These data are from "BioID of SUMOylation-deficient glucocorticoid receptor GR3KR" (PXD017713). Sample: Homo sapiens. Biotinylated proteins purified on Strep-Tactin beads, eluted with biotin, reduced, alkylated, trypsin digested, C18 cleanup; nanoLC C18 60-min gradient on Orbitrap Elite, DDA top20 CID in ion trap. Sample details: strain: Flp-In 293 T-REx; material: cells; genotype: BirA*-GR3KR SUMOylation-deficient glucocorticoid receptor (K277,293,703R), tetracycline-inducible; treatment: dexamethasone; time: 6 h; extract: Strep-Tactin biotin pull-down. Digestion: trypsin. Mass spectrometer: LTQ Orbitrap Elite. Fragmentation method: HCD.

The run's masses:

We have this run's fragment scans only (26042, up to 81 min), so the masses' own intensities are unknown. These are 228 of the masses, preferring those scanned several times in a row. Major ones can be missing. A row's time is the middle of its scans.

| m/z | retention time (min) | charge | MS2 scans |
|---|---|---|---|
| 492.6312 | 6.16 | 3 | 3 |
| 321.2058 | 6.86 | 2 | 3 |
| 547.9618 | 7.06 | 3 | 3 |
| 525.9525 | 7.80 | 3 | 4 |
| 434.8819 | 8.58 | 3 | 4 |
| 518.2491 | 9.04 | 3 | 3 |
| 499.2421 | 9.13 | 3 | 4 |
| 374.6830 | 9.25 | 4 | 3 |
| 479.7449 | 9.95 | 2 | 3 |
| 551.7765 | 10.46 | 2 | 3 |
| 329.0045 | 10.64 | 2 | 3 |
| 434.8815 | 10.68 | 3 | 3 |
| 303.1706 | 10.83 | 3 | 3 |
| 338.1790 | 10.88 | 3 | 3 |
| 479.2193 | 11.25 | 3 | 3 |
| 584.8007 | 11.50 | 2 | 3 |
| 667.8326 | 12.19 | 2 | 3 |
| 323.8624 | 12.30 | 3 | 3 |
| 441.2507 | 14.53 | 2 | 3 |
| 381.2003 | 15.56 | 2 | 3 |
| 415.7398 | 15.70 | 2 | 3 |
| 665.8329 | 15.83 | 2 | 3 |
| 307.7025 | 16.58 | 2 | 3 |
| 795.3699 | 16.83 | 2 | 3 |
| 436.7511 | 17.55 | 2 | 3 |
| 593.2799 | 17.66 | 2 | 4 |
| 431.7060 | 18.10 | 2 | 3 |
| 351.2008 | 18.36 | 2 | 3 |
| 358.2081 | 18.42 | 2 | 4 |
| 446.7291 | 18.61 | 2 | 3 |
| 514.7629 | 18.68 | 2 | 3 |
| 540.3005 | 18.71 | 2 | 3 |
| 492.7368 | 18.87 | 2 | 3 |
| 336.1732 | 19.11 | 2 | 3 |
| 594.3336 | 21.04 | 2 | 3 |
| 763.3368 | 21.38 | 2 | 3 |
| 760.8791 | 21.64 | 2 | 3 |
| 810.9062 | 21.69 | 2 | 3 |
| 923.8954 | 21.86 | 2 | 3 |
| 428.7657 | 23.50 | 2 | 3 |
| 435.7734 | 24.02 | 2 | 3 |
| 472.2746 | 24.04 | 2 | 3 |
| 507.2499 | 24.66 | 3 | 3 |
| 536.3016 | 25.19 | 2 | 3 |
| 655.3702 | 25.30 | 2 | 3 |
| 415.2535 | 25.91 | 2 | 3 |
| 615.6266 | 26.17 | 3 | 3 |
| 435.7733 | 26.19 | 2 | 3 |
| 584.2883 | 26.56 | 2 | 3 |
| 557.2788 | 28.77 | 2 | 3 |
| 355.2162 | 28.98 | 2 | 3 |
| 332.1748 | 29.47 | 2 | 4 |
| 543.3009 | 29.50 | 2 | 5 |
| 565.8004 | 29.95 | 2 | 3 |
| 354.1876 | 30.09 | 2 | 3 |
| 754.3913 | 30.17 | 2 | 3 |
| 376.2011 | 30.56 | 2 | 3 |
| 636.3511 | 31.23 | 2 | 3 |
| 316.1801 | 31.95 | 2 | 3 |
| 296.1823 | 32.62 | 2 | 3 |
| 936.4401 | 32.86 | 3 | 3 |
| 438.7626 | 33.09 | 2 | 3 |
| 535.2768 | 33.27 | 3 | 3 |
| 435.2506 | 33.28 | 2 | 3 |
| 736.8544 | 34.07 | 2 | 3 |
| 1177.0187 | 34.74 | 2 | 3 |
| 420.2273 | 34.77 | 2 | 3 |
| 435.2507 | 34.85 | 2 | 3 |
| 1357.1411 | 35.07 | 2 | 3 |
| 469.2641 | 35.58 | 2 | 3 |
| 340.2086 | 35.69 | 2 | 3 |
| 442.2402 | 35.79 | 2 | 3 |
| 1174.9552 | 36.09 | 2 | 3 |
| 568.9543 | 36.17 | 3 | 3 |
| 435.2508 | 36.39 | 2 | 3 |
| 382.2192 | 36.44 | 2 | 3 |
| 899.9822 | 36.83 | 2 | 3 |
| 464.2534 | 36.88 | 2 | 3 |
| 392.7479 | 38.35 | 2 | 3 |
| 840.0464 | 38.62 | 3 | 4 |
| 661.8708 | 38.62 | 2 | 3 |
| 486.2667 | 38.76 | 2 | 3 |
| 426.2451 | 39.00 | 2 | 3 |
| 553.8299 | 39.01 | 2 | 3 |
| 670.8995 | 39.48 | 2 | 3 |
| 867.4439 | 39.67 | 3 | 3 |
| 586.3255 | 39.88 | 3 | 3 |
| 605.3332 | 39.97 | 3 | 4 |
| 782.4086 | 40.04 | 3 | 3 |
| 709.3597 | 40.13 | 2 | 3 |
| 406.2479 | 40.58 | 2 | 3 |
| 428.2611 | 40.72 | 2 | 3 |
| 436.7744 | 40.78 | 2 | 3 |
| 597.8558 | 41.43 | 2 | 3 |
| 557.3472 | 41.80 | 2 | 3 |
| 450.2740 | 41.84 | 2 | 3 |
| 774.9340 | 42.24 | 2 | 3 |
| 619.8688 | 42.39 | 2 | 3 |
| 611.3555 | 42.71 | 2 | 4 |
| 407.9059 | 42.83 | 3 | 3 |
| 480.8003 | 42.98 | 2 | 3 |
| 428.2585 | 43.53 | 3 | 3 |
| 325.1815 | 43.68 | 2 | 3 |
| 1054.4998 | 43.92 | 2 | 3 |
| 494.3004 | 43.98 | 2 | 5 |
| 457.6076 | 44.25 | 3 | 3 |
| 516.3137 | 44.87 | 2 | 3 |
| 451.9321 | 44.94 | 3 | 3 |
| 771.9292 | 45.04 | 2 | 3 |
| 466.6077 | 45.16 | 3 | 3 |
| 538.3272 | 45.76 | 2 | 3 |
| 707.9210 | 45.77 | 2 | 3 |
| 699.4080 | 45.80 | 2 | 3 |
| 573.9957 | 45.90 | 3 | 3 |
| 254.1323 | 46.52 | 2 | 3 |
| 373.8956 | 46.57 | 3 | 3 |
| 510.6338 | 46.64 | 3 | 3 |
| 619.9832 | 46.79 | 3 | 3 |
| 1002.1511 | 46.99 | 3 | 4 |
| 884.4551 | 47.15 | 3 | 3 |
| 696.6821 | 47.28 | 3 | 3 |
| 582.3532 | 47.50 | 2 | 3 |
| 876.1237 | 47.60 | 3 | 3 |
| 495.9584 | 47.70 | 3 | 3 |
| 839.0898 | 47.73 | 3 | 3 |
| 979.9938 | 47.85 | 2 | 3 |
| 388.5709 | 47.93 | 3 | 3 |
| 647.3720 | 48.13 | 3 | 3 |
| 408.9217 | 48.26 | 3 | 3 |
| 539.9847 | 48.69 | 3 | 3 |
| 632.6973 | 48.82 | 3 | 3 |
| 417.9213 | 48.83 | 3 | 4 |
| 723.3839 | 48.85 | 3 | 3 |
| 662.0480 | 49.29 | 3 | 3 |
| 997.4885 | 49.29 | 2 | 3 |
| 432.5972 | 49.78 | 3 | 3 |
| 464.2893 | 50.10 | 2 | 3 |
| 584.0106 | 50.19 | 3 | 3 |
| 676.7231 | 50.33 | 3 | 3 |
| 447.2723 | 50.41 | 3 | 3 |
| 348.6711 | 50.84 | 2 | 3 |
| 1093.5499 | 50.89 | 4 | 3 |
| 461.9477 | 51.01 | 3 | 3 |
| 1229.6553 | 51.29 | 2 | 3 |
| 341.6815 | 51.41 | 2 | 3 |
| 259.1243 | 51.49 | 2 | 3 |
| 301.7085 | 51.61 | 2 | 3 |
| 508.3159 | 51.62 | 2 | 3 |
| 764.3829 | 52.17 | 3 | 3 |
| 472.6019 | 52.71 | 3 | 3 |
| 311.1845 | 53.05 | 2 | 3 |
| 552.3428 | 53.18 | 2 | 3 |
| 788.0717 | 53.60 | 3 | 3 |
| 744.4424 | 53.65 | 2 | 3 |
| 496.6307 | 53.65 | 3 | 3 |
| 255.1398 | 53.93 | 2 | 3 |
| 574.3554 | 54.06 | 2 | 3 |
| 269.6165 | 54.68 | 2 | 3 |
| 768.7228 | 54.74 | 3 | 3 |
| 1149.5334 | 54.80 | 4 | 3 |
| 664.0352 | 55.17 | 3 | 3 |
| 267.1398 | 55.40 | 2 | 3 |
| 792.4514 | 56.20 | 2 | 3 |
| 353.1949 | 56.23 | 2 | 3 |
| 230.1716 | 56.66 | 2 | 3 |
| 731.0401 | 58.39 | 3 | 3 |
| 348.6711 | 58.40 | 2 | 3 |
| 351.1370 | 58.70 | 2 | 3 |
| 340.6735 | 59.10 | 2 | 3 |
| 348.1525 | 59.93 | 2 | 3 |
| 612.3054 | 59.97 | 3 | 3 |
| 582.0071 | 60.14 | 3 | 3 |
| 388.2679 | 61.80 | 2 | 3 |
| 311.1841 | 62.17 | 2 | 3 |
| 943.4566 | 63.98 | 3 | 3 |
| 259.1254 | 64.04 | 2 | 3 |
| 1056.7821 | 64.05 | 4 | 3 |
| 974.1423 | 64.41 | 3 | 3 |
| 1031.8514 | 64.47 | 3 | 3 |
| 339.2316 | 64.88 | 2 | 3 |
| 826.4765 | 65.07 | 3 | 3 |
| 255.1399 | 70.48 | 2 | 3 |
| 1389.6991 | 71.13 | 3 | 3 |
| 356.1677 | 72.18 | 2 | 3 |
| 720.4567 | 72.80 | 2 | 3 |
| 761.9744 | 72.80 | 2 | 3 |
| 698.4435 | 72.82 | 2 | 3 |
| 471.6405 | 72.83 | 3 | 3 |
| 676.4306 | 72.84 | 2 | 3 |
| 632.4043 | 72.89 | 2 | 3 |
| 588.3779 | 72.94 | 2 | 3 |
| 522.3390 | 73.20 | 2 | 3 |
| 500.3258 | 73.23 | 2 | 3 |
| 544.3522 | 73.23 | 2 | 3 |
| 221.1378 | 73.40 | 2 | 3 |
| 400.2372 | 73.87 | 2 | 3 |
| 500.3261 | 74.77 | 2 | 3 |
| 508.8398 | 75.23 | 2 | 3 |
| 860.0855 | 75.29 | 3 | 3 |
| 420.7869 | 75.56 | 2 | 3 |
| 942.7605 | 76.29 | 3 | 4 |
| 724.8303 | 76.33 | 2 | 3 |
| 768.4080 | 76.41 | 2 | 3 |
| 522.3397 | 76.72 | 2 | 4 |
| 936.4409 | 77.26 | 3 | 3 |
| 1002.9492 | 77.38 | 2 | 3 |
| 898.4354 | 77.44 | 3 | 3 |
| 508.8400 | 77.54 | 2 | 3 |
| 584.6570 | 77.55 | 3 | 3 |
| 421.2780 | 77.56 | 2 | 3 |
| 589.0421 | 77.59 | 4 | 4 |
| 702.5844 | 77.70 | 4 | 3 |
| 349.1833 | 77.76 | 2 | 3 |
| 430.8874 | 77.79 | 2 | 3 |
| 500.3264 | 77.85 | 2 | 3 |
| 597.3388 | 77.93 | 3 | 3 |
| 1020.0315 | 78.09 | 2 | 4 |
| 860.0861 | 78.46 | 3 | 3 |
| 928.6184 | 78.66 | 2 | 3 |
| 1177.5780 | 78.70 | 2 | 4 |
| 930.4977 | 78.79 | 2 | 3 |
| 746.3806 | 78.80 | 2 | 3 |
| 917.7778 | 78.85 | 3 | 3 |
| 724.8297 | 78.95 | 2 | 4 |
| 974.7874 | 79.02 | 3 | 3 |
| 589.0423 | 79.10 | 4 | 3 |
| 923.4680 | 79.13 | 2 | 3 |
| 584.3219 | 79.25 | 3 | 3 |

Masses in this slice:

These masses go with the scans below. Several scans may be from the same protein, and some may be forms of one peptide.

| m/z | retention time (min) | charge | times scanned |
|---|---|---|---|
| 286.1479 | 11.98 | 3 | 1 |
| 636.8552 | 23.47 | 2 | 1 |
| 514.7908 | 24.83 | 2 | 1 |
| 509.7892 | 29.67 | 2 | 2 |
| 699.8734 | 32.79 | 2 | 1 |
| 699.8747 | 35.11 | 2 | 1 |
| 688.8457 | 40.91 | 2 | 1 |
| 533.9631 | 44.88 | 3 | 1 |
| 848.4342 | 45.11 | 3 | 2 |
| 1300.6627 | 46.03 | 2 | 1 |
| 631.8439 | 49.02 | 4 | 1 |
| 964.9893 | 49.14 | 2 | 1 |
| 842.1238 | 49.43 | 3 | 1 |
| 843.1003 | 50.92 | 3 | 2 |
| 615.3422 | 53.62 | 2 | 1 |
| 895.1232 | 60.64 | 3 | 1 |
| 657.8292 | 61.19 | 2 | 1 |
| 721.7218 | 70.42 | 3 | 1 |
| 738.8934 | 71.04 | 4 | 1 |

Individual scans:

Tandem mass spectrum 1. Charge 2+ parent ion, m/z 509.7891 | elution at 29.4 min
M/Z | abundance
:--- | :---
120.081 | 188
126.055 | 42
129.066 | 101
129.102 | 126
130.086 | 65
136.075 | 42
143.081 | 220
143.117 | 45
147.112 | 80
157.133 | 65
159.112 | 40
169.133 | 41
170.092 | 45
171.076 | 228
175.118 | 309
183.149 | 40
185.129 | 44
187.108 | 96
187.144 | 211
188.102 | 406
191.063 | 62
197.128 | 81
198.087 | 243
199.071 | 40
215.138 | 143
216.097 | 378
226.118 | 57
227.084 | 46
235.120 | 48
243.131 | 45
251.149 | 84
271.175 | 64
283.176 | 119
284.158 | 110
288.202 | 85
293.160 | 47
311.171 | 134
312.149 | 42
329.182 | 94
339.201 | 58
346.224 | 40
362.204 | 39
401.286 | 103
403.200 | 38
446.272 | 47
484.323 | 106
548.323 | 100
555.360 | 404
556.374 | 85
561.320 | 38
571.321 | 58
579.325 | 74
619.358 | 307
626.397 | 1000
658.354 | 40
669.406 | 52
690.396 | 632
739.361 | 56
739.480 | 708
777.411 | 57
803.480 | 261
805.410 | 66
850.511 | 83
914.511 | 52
Best match: NTLAAM[Oxidation]LIR
Posterior probability: 99%
From: Bifunctional ligase/repressor BirA (birA, P06709, Escherichia coli), a common contaminant
Fragment assignments: 175.12 (y1) | 288.20 (y2) | 401.29 (y3) | 548.32 (y4) | 619.36 (y5) | 690.40 (y6) | 803.48 (y7) | 216.10 (b2) | 329.18 (b3) | 271.18 (y2-NH3) | 484.32 (y4-CH4SO) | 555.36 (y5-CH4SO) | 626.40 (y6-CH4SO) | 739.48 (y7-CH4SO) | 198.09 (b2-H2O) | 199.07 (b2-NH3) | 311.17 (b3-H2O) | 188.10 (a2) | 403.20 (int. LAAM[Oxidation])

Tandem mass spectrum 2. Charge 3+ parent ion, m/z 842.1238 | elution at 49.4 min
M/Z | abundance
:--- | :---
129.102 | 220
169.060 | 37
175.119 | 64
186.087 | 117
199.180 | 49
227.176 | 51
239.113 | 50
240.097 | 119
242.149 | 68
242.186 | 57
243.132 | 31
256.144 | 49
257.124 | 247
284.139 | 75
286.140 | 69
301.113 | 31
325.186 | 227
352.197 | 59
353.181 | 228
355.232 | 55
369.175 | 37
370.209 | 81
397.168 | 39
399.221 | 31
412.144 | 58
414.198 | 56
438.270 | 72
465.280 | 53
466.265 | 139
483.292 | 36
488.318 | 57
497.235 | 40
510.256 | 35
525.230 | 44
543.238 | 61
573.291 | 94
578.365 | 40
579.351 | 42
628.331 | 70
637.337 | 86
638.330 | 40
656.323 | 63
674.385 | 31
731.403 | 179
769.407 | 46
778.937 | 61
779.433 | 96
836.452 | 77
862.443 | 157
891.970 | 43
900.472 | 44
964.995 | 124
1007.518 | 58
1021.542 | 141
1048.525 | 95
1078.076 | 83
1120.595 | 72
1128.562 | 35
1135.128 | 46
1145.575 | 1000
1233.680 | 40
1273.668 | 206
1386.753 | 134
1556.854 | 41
Best match: QGALLLEQDGIIKPWMGGEISLR
Posterior probability: 99%
From: Bifunctional ligase/repressor BirA (birA, P06709, Escherichia coli), a common contaminant
Fragment assignments: 175.12 (y1) | 488.32 (y4) | 674.39 (y6) | 731.40 (y7) | 862.44 (y8) | 1048.53 (y9) | 1145.58 (y10) | 573.29 (y10^2) | 1273.67 (y11) | 637.34 (y11^2) | 1386.75 (y12) | 1556.85 (y14) | 778.94 (y14^2) | 836.45 (y15^2) | 900.47 (y16^2) | 965.00 (y17^2) | 1021.54 (y18^2) | 1078.08 (y19^2) | 186.09 (b2) | 257.12 (b3) | 370.21 (b4) | 483.29 (b5) | 628.33 (y11-H2O^2) | 891.97 (y16-NH3^2) | 169.06 (b2-NH3) | 239.11 (b3-H2O) | 240.10 (b3-NH3) | 352.20 (b4-H2O) | 353.18 (b4-NH3) | 465.28 (b5-H2O) | 466.27 (b5-NH3) | 578.37 (b6-H2O) | 579.35 (b6-NH3) | 1007.52 (b10-H2O) | 1120.60 (b11-H2O) | 1233.68 (b12-H2O) | 199.18 (int. LL-CO) | 227.18 (int. LL) | 242.15 (int. GAL) | 242.19 (int. IK) | 243.13 (int. LE) | 256.14 (int. PW-CO) | 284.14 (int. PW) | 286.14 (int. DGI) | 301.11 (int. QDG) | 355.23 (int. GALL) | 399.22 (int. DGII) | 414.20 (int. QDGI) | 779.43 (y14^2 iso1)

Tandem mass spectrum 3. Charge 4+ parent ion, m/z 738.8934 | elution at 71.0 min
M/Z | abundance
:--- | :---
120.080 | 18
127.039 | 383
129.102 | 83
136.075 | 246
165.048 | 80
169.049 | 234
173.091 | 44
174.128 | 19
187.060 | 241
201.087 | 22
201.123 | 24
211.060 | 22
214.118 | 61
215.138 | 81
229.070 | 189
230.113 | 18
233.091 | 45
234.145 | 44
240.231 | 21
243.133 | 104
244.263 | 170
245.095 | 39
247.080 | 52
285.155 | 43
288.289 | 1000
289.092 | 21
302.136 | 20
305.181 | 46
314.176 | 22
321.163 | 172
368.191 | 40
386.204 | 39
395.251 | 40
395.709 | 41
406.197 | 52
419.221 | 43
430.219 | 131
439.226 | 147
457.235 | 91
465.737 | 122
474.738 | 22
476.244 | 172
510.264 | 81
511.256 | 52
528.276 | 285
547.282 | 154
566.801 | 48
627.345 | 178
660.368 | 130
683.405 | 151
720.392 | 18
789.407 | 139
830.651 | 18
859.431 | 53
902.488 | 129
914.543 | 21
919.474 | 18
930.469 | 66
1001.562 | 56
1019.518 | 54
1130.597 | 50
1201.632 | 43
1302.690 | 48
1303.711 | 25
Best match: [Carbamidomethyl]-VGATAAVYSAAILEYLTAEVLELAGNASK
Posterior probability: 70%
Not ruled out: none of these - 30%
From: Histone H2A.Z (H2AZ1, P0C0S5) (or a close relative), if the peptide is right
Fragment assignments: 234.15 (y2) | 305.18 (y3) | 419.22 (y4) | 476.24 (y5) | 547.28 (y6) | 660.37 (y7) | 789.41 (y8) | 902.49 (y9) | 1001.56 (y10) | 1130.60 (y11) | 1201.63 (y12) | 1302.69 (y13) | 214.12 (b2) | 285.16 (b3) | 386.20 (b4) | 457.24 (b5) | 528.28 (b6) | 627.35 (b7) | 1019.52 (b11) | 230.11 (y5-NH3^2) | 368.19 (b4-H2O) | 439.23 (b5-H2O) | 510.26 (b6-H2O) | 859.43 (b9-H2O) | 930.47 (b10-H2O) | 129.10 (a1) | 173.09 (int. AT) | 201.09 (int. AE) | 215.14 (int. LT) | 243.13 (int. LE) | 302.14 (int. TAE) | 406.20 (int. LEY) | 136.08 (imm(Y))

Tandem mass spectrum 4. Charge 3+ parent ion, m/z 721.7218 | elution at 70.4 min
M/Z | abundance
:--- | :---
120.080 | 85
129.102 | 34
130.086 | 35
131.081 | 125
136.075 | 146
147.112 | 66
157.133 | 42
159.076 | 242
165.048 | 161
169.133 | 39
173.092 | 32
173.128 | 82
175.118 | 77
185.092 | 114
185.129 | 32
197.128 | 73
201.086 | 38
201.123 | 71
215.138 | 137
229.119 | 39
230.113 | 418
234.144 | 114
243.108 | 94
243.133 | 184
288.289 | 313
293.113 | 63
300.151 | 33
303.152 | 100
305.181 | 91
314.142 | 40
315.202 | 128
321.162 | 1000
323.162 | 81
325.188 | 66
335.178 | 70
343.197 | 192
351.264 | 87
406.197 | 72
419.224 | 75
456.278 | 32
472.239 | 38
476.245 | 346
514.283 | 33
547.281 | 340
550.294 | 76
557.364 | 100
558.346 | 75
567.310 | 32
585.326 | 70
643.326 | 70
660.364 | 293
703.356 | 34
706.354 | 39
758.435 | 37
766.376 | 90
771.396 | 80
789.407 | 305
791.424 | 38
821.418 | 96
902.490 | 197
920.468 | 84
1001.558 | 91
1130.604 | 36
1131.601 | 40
Best match: SAAILEYLTAEVLELAGNASK
Posterior probability: 99%
From: Histone H2A.Z (H2AZ1, P0C0S5) (or a close relative)
Fragment assignments: 147.11 (y1) | 234.14 (y2) | 305.18 (y3) | 419.22 (y4) | 476.25 (y5) | 547.28 (y6) | 660.36 (y7) | 789.41 (y8) | 902.49 (y9) | 1001.56 (y10) | 1130.60 (y11) | 159.08 (b2) | 230.11 (b3) | 343.20 (b4) | 456.28 (b5) | 585.33 (b6) | 129.10 (y1-H2O) | 130.09 (y1-NH3) | 771.40 (y8-H2O) | 643.33 (y13-NH3^2) | 325.19 (b4-H2O) | 567.31 (b6-H2O) | 131.08 (a2) | 315.20 (a4) | 157.13 (int. AI-CO) | 173.09 (int. TA) | 185.13 (int. AI) | 197.13 (int. LT-H2O) | 201.09 (int. AE) | 201.12 (int. EV-CO) | 215.14 (int. LT) | 229.12 (int. EV) | 243.11 (int. AGN) | 243.13 (int. LE) | 293.11 (int. EY) | 314.14 (int. AGNA) | 406.20 (int. LEY) | 136.08 (imm(Y)) | 1131.60 (y11 iso1)

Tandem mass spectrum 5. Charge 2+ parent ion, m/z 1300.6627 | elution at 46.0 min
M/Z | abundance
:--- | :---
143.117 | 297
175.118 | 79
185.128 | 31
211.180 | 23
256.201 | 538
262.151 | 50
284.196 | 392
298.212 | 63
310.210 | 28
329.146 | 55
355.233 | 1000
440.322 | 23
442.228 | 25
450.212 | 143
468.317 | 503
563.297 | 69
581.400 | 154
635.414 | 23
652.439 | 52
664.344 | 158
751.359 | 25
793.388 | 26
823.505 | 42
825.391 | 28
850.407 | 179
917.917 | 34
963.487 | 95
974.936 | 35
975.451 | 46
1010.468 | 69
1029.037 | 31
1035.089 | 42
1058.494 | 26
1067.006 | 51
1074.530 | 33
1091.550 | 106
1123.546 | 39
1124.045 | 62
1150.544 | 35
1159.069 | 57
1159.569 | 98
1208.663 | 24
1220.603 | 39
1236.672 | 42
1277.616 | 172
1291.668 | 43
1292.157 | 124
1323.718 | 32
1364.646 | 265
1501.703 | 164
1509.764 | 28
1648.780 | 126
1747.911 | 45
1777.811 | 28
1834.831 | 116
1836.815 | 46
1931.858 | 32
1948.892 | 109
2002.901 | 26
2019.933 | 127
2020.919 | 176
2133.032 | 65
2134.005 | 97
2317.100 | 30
Best match: [Carbamidomethyl]-LIALLANGEFHSGEQLGETLGMSR
Posterior probability: 75%
Not ruled out: none of these - 25%
From: Bifunctional ligase/repressor BirA (birA, P06709, Escherichia coli), a common contaminant, if the peptide is right
Fragment assignments: 175.12 (y1) | 262.15 (y2) | 450.21 (y4) | 563.30 (y5) | 664.34 (y6) | 793.39 (y7) | 850.41 (y8) | 963.49 (y9) | 1091.55 (y10) | 1220.60 (y11) | 1277.62 (y12) | 1364.65 (y13) | 1501.70 (y14) | 751.36 (y14^2) | 1648.78 (y15) | 1777.81 (y16) | 1834.83 (y17) | 917.92 (y17^2) | 1948.89 (y18) | 974.94 (y18^2) | 2019.93 (y19) | 1010.47 (y19^2) | 2133.03 (y20) | 1067.01 (y20^2) | 1123.55 (y21^2) | 2317.10 (y22) | 1159.07 (y22^2) | 284.20 (b2) | 355.23 (b3) | 468.32 (b4) | 581.40 (b5) | 652.44 (b6) | 823.51 (b8) | 1236.67 (b11) | 1323.72 (b12) | 1509.76 (b14) | 1074.53 (y10-NH3) | 1931.86 (y18-NH3) | 2002.90 (y19-NH3) | 1058.49 (y20-NH3^2) | 1150.54 (y22-NH3^2) | 143.12 (a1) | 256.20 (a2) | 440.32 (a4) | 1291.67 (p-H2O^2) | 1292.16 (p-NH3^2) | 185.13 (int. IA) | 298.21 (int. IAL) | 1124.05 (y21^2 iso1) | 1159.57 (y22^2 iso1) | 2020.92 (y19 iso1)

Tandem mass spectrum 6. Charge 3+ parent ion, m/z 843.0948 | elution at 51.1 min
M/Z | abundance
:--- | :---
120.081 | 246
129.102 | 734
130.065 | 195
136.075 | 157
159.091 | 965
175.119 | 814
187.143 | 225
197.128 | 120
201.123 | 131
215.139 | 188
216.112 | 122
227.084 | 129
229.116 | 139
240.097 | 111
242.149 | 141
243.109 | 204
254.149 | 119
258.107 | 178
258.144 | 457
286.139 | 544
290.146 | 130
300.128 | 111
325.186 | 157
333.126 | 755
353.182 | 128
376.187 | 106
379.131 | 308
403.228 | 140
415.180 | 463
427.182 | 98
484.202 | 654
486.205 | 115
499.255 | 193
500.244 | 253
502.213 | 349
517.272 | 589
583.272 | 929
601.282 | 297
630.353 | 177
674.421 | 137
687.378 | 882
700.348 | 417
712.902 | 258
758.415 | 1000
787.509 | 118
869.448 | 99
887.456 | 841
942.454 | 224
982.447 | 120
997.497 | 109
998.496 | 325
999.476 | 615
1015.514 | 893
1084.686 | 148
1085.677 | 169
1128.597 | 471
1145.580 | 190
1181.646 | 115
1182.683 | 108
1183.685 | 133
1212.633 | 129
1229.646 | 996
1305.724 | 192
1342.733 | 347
Best match: [Carbamidomethyl]-VEESVVNQGWITLQEAGINLDR
Posterior probability: 70%
Not ruled out: none of these - 30%
From: Bifunctional ligase/repressor BirA (birA, P06709, Escherichia coli), a common contaminant, if the peptide is right
Fragment assignments: 175.12 (y1) | 290.15 (y2) | 403.23 (y3) | 517.27 (y4) | 630.35 (y5) | 687.38 (y6) | 758.42 (y7) | 887.46 (y8) | 1015.51 (y9) | 1128.60 (y10) | 1229.65 (y11) | 1342.73 (y12) | 286.14 (b2) | 415.18 (b3) | 502.21 (b4) | 601.28 (b5) | 700.35 (b6) | 942.45 (b8) | 999.48 (b9) | 500.24 (y4-NH3) | 869.45 (y8-H2O) | 997.50 (y9-H2O) | 998.50 (y9-NH3) | 484.20 (b4-H2O) | 583.27 (b5-H2O) | 982.45 (b9-NH3) | 129.10 (a1) | 258.14 (a2) | 187.14 (int. IT-CO) | 197.13 (int. IT-H2O) | 201.12 (int. LD-CO) | 215.14 (int. IT) | 229.12 (int. LD) | 240.10 (int. QE-H2O) | 242.15 (int. LQ) | 243.11 (int. NQ) | 258.11 (int. QE) | 300.13 (int. NQG) | 486.21 (int. NQGW) | 159.09 (imm(W))

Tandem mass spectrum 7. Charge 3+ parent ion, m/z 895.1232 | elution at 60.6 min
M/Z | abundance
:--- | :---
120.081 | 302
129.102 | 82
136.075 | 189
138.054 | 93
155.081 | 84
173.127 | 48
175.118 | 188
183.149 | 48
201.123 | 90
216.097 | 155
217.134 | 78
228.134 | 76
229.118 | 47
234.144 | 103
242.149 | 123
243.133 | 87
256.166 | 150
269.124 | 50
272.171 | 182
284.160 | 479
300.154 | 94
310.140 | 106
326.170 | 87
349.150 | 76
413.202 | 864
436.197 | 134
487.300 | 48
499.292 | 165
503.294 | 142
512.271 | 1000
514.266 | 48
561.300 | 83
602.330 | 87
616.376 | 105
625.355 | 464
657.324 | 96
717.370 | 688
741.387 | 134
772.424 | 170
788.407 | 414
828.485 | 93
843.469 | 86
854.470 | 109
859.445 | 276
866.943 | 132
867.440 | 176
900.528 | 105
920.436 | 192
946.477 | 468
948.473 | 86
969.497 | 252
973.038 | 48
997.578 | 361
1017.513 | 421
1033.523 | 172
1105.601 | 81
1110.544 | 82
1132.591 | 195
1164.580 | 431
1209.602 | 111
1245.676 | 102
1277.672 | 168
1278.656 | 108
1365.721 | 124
Best match: ELIQDADIIFC[Carbamidomethyl]PYNYLLDAQIR
Posterior probability: 90%
From: Fanconi anemia group J protein (BRIP1, Q9BX63)
Fragment assignments: 175.12 (y1) | 487.30 (y4) | 602.33 (y5) | 828.49 (y7) | 1105.60 (y9) | 1365.72 (y11) | 1164.58 (y19^2) | 1277.67 (y21^2) | 243.13 (b2) | 120.08 (imm(F)) | 136.08 (imm(Y))

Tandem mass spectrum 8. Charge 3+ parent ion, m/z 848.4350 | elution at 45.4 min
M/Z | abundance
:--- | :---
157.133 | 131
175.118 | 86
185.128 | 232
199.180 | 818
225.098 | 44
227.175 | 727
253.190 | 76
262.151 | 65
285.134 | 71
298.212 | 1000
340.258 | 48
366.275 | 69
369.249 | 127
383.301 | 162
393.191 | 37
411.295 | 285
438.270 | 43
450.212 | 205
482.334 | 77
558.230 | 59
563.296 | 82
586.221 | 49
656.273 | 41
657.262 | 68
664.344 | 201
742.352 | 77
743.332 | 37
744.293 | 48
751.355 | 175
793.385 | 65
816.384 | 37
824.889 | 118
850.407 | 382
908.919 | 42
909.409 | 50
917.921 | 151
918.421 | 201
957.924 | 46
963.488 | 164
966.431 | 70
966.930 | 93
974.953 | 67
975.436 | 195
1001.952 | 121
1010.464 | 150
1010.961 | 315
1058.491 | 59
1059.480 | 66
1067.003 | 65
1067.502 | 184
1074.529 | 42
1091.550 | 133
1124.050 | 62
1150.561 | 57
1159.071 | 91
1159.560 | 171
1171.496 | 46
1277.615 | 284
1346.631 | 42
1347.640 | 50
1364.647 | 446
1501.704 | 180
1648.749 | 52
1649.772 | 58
Best match: LIALLANGEFHSGEQLGETLGMSR
Posterior probability: 99%
From: Bifunctional ligase/repressor BirA (birA, P06709, Escherichia coli), a common contaminant
Fragment assignments: 175.12 (y1) | 262.15 (y2) | 393.19 (y3) | 450.21 (y4) | 563.30 (y5) | 664.34 (y6) | 793.39 (y7) | 850.41 (y8) | 963.49 (y9) | 1091.55 (y10) | 1277.62 (y12) | 1364.65 (y13) | 1501.70 (y14) | 751.36 (y14^2) | 824.89 (y15^2) | 917.92 (y17^2) | 1010.46 (y19^2) | 1067.00 (y20^2) | 1159.07 (y22^2) | 227.18 (b2) | 298.21 (b3) | 411.30 (b4) | 1074.53 (y10-NH3) | 1346.63 (y13-H2O) | 742.35 (y14-H2O^2) | 816.38 (y15-NH3^2) | 908.92 (y17-H2O^2) | 909.41 (y17-NH3^2) | 966.43 (y18-NH3^2) | 1001.95 (y19-NH3^2) | 1058.49 (y20-NH3^2) | 199.18 (a2) | 383.30 (a4) | 157.13 (int. IA-CO) | 185.13 (int. IA) | 225.10 (int. HS) | 285.13 (int. FH) | 369.25 (int. ALLA) | 918.42 (y17^2 iso1) | 966.93 (y18-NH3^2 iso1) | 1010.96 (y19^2 iso1) | 1347.64 (y13-H2O iso1)

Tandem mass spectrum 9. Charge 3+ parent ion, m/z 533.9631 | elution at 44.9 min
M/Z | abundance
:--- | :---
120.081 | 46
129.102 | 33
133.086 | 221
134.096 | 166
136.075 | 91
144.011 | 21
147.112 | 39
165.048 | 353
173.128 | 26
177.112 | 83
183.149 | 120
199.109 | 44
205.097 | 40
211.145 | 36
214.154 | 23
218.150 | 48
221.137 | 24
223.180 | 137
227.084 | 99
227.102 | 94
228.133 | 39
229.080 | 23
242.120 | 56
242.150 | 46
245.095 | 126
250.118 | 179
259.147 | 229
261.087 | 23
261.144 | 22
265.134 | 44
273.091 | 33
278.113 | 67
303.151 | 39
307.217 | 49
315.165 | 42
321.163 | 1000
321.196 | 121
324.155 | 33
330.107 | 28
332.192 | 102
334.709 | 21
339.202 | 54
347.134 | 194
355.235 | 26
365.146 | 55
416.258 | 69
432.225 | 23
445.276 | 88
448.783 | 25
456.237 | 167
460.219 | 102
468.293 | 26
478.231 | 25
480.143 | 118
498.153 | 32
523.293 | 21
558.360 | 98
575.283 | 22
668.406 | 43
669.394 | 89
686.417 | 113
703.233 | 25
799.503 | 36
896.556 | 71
Best match: [Carbamidomethyl]-GYSLPEPIQLLNAK
Posterior probability: 70%
Not ruled out: none of these - 30%
From: Bifunctional ligase/repressor BirA (birA, P06709, Escherichia coli), a common contaminant, if the peptide is right
Fragment assignments: 147.11 (y1) | 218.15 (y2) | 332.19 (y3) | 445.28 (y4) | 558.36 (y5) | 686.42 (y6) | 799.50 (y7) | 896.56 (y8) | 448.78 (y8^2) | 278.11 (b2) | 365.15 (b3) | 478.23 (b4) | 575.28 (b5) | 129.10 (y1-H2O) | 315.17 (y3-NH3) | 669.39 (y6-NH3) | 347.13 (b3-H2O) | 460.22 (b4-H2O) | 250.12 (a2) | 324.16 (int. PEP) | 339.20 (int. PIQ) | 355.24 (int. IQL) | 136.08 (imm(Y))

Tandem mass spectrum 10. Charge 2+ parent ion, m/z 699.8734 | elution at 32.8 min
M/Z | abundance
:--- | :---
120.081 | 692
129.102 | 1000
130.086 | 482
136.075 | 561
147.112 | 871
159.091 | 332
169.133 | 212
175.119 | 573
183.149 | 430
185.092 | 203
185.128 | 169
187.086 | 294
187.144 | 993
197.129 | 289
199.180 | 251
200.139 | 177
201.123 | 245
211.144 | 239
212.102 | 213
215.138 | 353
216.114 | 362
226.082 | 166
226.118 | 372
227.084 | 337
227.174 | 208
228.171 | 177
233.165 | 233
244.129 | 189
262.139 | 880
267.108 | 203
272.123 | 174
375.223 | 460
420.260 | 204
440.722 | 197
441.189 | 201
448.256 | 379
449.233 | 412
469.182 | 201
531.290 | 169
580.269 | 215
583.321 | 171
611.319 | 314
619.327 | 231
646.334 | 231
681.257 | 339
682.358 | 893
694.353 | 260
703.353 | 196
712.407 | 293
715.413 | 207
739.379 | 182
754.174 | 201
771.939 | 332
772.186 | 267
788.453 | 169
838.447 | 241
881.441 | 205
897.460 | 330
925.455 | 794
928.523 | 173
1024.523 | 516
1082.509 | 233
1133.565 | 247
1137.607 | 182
Best match: KVM[Oxidation]H[Carbamidomethyl]LQDVEVK
Posterior probability: 55%
Not ruled out: none of these - 45%
From: E3 ubiquitin-protein ligase TRIM4 (TRIM4, Q9C037), if the peptide is right
Fragment assignments: 147.11 (y1) | 375.22 (y3) | 228.17 (b2) | 925.46 (b7) | 1024.52 (b8) | 129.10 (y1-H2O) | 130.09 (y1-NH3) | 211.14 (b2-NH3) | 897.46 (a7) | 441.19 (int. VM[Oxidation]H[Carbamidomethyl])

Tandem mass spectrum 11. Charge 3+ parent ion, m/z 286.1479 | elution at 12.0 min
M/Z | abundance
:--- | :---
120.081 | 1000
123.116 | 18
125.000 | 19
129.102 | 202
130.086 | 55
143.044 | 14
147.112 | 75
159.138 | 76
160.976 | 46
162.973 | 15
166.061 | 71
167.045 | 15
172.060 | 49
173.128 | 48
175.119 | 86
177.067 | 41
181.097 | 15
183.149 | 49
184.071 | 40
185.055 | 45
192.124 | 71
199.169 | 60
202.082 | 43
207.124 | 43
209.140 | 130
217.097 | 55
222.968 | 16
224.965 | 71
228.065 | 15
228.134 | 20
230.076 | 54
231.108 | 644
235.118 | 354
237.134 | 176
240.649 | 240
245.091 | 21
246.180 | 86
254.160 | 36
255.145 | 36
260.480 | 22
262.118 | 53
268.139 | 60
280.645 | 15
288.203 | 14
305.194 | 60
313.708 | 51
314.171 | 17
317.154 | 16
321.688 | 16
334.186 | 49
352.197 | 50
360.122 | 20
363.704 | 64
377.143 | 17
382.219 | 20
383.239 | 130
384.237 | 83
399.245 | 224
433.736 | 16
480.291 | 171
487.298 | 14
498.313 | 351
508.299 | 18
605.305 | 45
Best match: FNDPHVK
Posterior probability: 99%
From: U5 small nuclear ribonucleoprotein 200 kDa helicase (SNRNP200, O75643)
Fragment assignments: 147.11 (y1) | 246.18 (y2) | 383.24 (y3) | 192.12 (y3^2) | 480.29 (y4) | 240.65 (y4^2) | 262.12 (b2) | 377.14 (b3) | 129.10 (y1-H2O) | 130.09 (y1-NH3) | 245.09 (b2-NH3) | 360.12 (b3-NH3) | 334.19 (int. PHV) | 120.08 (imm(F))

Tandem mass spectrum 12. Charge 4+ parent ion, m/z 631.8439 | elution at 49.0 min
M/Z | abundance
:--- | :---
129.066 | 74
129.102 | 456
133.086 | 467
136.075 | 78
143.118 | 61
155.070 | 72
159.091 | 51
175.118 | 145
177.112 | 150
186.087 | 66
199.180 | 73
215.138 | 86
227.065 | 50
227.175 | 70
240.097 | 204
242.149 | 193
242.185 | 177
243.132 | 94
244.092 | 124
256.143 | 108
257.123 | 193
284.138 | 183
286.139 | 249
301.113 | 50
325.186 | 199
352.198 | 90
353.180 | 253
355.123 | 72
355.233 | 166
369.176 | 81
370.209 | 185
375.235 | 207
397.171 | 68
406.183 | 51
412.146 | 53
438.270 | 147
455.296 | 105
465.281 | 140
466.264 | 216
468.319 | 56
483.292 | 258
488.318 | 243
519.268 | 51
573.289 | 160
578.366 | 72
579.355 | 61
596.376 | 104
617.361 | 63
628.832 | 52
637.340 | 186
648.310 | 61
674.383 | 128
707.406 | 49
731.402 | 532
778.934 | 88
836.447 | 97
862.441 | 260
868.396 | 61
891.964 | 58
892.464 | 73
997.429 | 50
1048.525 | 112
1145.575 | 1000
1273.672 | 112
The same neutral mass as scan 2, at another charge and at about the same time. The peaks in common include that scan's y8, y9, y10, y10^2, y11, y11^2, y14^2 and y15^2.
Best match: QGALLLEQDGIIKPWMGGEISLR
Posterior probability: 99%
From: Bifunctional ligase/repressor BirA (birA, P06709, Escherichia coli), a common contaminant
Fragment assignments: 175.12 (y1) | 375.24 (y3) | 488.32 (y4) | 617.36 (y5) | 674.38 (y6) | 731.40 (y7) | 862.44 (y8) | 1048.53 (y9) | 1145.58 (y10) | 573.29 (y10^2) | 1273.67 (y11) | 637.34 (y11^2) | 778.93 (y14^2) | 836.45 (y15^2) | 186.09 (b2) | 257.12 (b3) | 370.21 (b4) | 483.29 (b5) | 596.38 (b6) | 628.83 (y11-NH3^2) | 891.96 (y16-NH3^2) | 240.10 (b3-NH3) | 352.20 (b4-H2O) | 353.18 (b4-NH3) | 465.28 (b5-H2O) | 466.26 (b5-NH3) | 578.37 (b6-H2O) | 579.36 (b6-NH3) | 707.41 (b7-H2O) | 455.30 (a5) | 129.07 (int. GA) | 199.18 (int. LL-CO) | 215.14 (int. LE-CO) | 227.18 (int. LL) | 242.15 (int. GAL) | 242.19 (int. IK) | 243.13 (int. LE) | 244.09 (int. QD) | 256.14 (int. PW-CO) | 284.14 (int. PW) | 286.14 (int. DGI) | 301.11 (int. QDG) | 355.23 (int. GALL) | 159.09 (imm(W)) | 892.46 (y16-NH3^2 iso1)

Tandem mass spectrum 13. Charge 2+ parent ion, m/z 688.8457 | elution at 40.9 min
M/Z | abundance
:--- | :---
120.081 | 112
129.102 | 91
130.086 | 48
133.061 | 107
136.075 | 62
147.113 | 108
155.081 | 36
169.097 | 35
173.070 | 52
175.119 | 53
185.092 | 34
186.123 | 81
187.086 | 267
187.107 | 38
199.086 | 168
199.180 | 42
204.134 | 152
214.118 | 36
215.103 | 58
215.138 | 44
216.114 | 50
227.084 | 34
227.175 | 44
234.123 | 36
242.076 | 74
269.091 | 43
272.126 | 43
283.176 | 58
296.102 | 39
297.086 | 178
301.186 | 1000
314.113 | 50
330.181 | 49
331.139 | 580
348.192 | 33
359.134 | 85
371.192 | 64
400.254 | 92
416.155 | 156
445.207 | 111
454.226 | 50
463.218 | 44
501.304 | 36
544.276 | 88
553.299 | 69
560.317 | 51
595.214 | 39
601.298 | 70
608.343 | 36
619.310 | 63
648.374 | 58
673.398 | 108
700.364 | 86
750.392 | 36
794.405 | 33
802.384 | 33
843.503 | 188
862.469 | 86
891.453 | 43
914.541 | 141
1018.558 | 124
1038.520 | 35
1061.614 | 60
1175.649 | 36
Best match: [Carbamidomethyl]-DWGVDVFTVPGK
Posterior probability: 70%
Not ruled out: none of these - 30%
From: Bifunctional ligase/repressor BirA (birA, P06709, Escherichia coli), a common contaminant, if the peptide is right
Fragment assignments: 147.11 (y1) | 204.13 (y2) | 301.19 (y3) | 400.25 (y4) | 501.30 (y5) | 648.37 (y6) | 862.47 (y8) | 1018.56 (y10) | 359.13 (b2) | 416.16 (b3) | 129.10 (y1-H2O) | 130.09 (y1-NH3) | 186.12 (y2-H2O) | 187.11 (y2-NH3) | 283.18 (y3-H2O) | 331.14 (a2) | 155.08 (int. PG) | 215.10 (int. VD) | 330.18 (int. VFT-H2O) | 348.19 (int. VFT) | 371.19 (int. GVDV) | 463.22 (int. DVFT) | 120.08 (imm(F))

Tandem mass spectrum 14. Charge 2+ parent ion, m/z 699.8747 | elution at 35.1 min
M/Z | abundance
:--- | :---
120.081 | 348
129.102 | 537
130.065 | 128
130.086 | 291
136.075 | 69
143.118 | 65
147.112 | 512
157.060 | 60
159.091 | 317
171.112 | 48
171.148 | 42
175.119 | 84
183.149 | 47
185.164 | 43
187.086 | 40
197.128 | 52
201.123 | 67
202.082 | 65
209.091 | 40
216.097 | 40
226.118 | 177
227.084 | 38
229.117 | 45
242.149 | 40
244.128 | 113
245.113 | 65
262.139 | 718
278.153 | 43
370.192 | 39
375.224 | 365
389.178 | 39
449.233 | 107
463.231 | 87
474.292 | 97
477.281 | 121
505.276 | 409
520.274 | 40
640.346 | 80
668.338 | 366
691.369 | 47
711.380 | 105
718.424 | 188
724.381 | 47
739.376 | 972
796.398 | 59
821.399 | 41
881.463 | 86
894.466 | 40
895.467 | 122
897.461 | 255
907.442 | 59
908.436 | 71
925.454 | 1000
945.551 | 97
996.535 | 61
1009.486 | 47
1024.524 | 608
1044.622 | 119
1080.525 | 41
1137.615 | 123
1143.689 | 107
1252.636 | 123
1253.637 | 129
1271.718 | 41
Best match: unassigned

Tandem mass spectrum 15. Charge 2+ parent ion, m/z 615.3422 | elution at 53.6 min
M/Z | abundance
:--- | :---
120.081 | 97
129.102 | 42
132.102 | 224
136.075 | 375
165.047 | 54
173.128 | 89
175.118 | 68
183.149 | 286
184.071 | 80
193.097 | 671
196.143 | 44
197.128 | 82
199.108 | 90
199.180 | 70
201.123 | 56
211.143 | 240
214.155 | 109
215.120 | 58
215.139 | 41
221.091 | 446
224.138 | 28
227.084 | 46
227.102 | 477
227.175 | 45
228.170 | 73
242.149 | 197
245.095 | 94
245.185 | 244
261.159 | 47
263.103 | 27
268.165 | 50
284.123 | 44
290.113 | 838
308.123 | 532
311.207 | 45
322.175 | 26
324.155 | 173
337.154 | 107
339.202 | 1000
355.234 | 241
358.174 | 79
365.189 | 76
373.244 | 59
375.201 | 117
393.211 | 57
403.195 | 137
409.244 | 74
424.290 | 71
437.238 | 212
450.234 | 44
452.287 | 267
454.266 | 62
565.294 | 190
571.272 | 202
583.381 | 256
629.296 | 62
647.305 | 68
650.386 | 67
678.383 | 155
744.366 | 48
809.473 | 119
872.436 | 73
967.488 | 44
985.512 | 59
Best match: GYSLPEPIQLL
Posterior probability: 99%
From: Bifunctional ligase/repressor BirA (birA, P06709, Escherichia coli), a common contaminant
Fragment assignments: 132.10 (y1) | 245.19 (y2) | 373.24 (y3) | 583.38 (y5) | 809.47 (y7) | 221.09 (b2) | 308.12 (b3) | 647.31 (b6) | 227.18 (y2-H2O) | 355.23 (y3-H2O) | 290.11 (b3-H2O) | 403.20 (b4-H2O) | 629.30 (b6-H2O) | 967.49 (b9-H2O) | 193.10 (a2) | 173.13 (int. SL-CO) | 183.15 (int. LP-CO) | 199.11 (int. PE-CO) | 201.12 (int. SL) | 211.14 (int. LP) | 214.16 (int. IQ-CO) | 227.10 (int. PE) | 242.15 (int. IQ) | 324.16 (int. PEP) | 339.20 (int. PIQ) | 437.24 (int. LPEP) | 452.29 (int. PIQL) | 565.29 (int. PEPIQ) | 678.38 (int. PEPIQL) | 136.08 (imm(Y))

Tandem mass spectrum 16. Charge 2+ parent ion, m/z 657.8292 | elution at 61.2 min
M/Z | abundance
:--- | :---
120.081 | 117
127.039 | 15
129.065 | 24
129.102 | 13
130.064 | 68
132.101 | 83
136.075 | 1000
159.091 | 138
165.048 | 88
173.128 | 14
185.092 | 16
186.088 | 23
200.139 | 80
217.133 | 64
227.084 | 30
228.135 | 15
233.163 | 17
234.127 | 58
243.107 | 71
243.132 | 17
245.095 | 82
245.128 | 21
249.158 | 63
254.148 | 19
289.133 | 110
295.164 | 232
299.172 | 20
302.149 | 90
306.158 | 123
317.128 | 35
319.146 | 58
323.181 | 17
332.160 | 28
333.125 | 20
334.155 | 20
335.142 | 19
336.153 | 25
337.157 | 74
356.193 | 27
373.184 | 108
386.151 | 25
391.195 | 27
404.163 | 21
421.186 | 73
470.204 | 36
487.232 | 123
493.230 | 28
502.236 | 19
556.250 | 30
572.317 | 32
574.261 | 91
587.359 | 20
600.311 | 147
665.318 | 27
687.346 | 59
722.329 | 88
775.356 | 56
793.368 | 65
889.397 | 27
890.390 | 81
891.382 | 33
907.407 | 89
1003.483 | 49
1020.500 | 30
Best match: WFSPFGANLYL
Posterior probability: 99%
From: Bifunctional ligase/repressor BirA (birA, P06709, Escherichia coli), a common contaminant
Fragment assignments: 132.10 (y1) | 295.16 (y2) | 334.16 (b2) | 421.19 (b3) | 665.32 (b5) | 722.33 (b6) | 793.37 (b7) | 907.41 (b8) | 1020.50 (b9) | 775.36 (b7-H2O) | 889.40 (b8-H2O) | 890.39 (b8-NH3) | 306.16 (a2) | 129.07 (int. GA) | 185.09 (int. SP) | 186.09 (int. AN) | 200.14 (int. NL-CO) | 217.13 (int. PF-CO) | 228.14 (int. NL) | 243.11 (int. GAN) | 245.13 (int. PF) | 299.17 (int. ANL) | 302.15 (int. PFG) | 332.16 (int. FSP) | 356.19 (int. GANL) | 373.18 (int. PFGA) | 391.20 (int. NLY) | 487.23 (int. PFGAN) | 600.31 (int. PFGANL) | 120.08 (imm(F)) | 136.08 (imm(Y)) | 159.09 (imm(W))

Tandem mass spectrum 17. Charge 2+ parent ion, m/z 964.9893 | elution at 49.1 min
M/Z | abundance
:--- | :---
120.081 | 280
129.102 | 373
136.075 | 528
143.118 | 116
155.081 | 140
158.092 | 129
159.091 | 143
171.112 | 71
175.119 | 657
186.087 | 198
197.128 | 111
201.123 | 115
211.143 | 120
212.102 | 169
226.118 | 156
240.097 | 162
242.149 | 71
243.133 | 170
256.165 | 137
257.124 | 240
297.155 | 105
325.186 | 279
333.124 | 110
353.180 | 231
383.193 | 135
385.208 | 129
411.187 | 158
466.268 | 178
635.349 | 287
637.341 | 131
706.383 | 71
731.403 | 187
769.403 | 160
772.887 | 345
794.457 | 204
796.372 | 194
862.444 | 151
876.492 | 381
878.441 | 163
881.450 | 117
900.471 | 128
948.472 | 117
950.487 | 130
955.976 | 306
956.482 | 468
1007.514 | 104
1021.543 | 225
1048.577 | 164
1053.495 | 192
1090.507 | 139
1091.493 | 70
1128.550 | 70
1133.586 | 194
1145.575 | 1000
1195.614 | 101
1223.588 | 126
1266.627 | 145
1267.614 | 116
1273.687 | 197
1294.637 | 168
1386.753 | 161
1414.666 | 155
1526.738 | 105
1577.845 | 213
Best match: unknown

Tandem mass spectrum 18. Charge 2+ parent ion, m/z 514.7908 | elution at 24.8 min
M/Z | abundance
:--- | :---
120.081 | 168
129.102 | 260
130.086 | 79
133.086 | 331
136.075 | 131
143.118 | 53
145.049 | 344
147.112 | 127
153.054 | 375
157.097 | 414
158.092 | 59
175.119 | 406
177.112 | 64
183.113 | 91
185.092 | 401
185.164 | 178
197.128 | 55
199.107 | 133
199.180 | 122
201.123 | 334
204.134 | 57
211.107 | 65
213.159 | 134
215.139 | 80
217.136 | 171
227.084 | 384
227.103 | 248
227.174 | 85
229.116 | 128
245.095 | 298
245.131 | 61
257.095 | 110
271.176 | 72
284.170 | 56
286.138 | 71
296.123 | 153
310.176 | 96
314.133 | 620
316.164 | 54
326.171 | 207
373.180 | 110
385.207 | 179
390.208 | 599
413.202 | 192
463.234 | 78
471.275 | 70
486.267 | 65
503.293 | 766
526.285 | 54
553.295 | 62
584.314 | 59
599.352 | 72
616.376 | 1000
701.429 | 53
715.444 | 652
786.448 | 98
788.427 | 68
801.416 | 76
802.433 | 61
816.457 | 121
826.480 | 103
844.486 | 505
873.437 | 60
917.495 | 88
Best match: SPEVLLGSAR
Posterior probability: 99%
From: Cyclin-dependent kinase 1 (CDK1, P06493)
Fragment assignments: 175.12 (y1) | 390.21 (y4) | 503.29 (y5) | 616.38 (y6) | 715.44 (y7) | 844.49 (y8) | 471.28 (y9^2) | 185.09 (b2) | 314.13 (b3) | 413.20 (b4) | 526.29 (b5) | 158.09 (y1-NH3) | 316.16 (y3-NH3) | 373.18 (y4-NH3) | 486.27 (y5-NH3) | 599.35 (y6-NH3) | 826.48 (y8-H2O) | 296.12 (b3-H2O) | 157.10 (a2) | 286.14 (a3) | 385.21 (a4) | 185.16 (int. VL-CO) | 199.11 (int. PE-CO) | 199.18 (int. LL-CO) | 201.12 (int. EV-CO) | 211.11 (int. EV-H2O) | 213.16 (int. VL) | 227.10 (int. PE) | 227.17 (int. LL) | 229.12 (int. EV) | 326.17 (int. PEV)

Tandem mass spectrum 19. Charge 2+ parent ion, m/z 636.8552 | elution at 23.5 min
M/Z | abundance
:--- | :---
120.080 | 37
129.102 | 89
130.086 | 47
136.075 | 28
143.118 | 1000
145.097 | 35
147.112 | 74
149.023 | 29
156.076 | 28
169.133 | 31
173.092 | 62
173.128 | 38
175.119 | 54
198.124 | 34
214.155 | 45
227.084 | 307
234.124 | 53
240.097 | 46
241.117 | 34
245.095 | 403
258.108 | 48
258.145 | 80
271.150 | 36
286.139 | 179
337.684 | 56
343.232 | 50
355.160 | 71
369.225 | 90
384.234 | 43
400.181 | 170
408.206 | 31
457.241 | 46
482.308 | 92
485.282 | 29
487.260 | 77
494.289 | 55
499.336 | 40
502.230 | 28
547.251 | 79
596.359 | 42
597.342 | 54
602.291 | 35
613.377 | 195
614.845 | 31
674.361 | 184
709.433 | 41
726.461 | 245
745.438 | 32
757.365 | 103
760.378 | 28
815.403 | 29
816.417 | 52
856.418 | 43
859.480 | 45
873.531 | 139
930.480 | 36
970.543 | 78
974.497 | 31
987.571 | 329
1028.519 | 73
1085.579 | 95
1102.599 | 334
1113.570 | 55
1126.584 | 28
Best match: [Carbamidomethyl]-LDNFINRPVK
Posterior probability: 85%
Not ruled out: none of these - 15%
From: Bifunctional ligase/repressor BirA (birA, P06709, Escherichia coli), a common contaminant
Fragment assignments: 147.11 (y1) | 343.23 (y3) | 499.34 (y4) | 613.38 (y5) | 726.46 (y6) | 873.53 (y7) | 987.57 (y8) | 494.29 (y8^2) | 1102.60 (y9) | 286.14 (b2) | 400.18 (b3) | 547.25 (b4) | 930.48 (b7) | 129.10 (y1-H2O) | 130.09 (y1-NH3) | 482.31 (y4-NH3) | 709.43 (y6-NH3) | 970.54 (y8-NH3) | 1085.58 (y9-NH3) | 143.12 (a1) | 258.15 (a2) | 271.15 (int. NR) | 384.23 (int. INR) | 120.08 (imm(F))

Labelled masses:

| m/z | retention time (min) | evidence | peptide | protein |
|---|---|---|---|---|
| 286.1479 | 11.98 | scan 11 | FNDPHVK | SNRNP200 |
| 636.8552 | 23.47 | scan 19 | [Carbamidomethyl]-LDNFINRPVK | birA of Escherichia coli, a contaminant |
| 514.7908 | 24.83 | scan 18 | SPEVLLGSAR | CDK1 |
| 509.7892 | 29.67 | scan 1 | NTLAAM[Oxidation]LIR | birA of Escherichia coli, a contaminant |
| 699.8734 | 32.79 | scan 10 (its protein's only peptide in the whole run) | KVM[Oxidation]H[Carbamidomethyl]LQDVEVK (uncertain) | TRIM4, if the peptide is right (rests on one peptide) |
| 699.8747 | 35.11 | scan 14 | unknown | - |
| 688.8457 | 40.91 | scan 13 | [Carbamidomethyl]-DWGVDVFTVPGK (uncertain) | birA of Escherichia coli, a contaminant, if the peptide is right |
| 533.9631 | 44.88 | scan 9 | [Carbamidomethyl]-GYSLPEPIQLLNAK (uncertain) | birA of Escherichia coli, a contaminant, if the peptide is right |
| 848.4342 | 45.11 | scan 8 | LIALLANGEFHSGEQLGETLGMSR | birA of Escherichia coli, a contaminant |
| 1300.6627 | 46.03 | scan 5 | [Carbamidomethyl]-LIALLANGEFHSGEQLGETLGMSR (uncertain) | birA of Escherichia coli, a contaminant, if the peptide is right |
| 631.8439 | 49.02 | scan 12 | QGALLLEQDGIIKPWMGGEISLR | birA of Escherichia coli, a contaminant |
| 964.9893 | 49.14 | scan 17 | unknown | - |
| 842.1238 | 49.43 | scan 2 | QGALLLEQDGIIKPWMGGEISLR | birA of Escherichia coli, a contaminant |
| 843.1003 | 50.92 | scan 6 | [Carbamidomethyl]-VEESVVNQGWITLQEAGINLDR (uncertain) | birA of Escherichia coli, a contaminant, if the peptide is right |
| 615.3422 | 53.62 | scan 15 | GYSLPEPIQLL | birA of Escherichia coli, a contaminant |
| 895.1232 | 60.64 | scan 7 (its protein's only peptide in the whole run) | ELIQDADIIFC[Carbamidomethyl]PYNYLLDAQIR | BRIP1 (rests on one peptide) |
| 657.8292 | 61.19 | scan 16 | WFSPFGANLYL | birA of Escherichia coli, a contaminant |
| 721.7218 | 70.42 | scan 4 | SAAILEYLTAEVLELAGNASK | H2AZ1 (or a close relative) |
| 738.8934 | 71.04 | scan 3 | [Carbamidomethyl]-VGATAAVYSAAILEYLTAEVLELAGNASK (uncertain) | H2AZ1 (or a close relative), if the peptide is right |

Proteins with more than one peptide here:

- Scans 1, 2, 8, 12, 15, 16 and 19: 6 peptides of Bifunctional ligase/repressor BirA (birA, P06709, Escherichia coli), a common contaminant. These scans cover residues 10-33, 57-67, 123-133, 236-244, 268-277 and 295-317 of its 321 residues. Scans 5, 6, 9 and 13 may belong here too.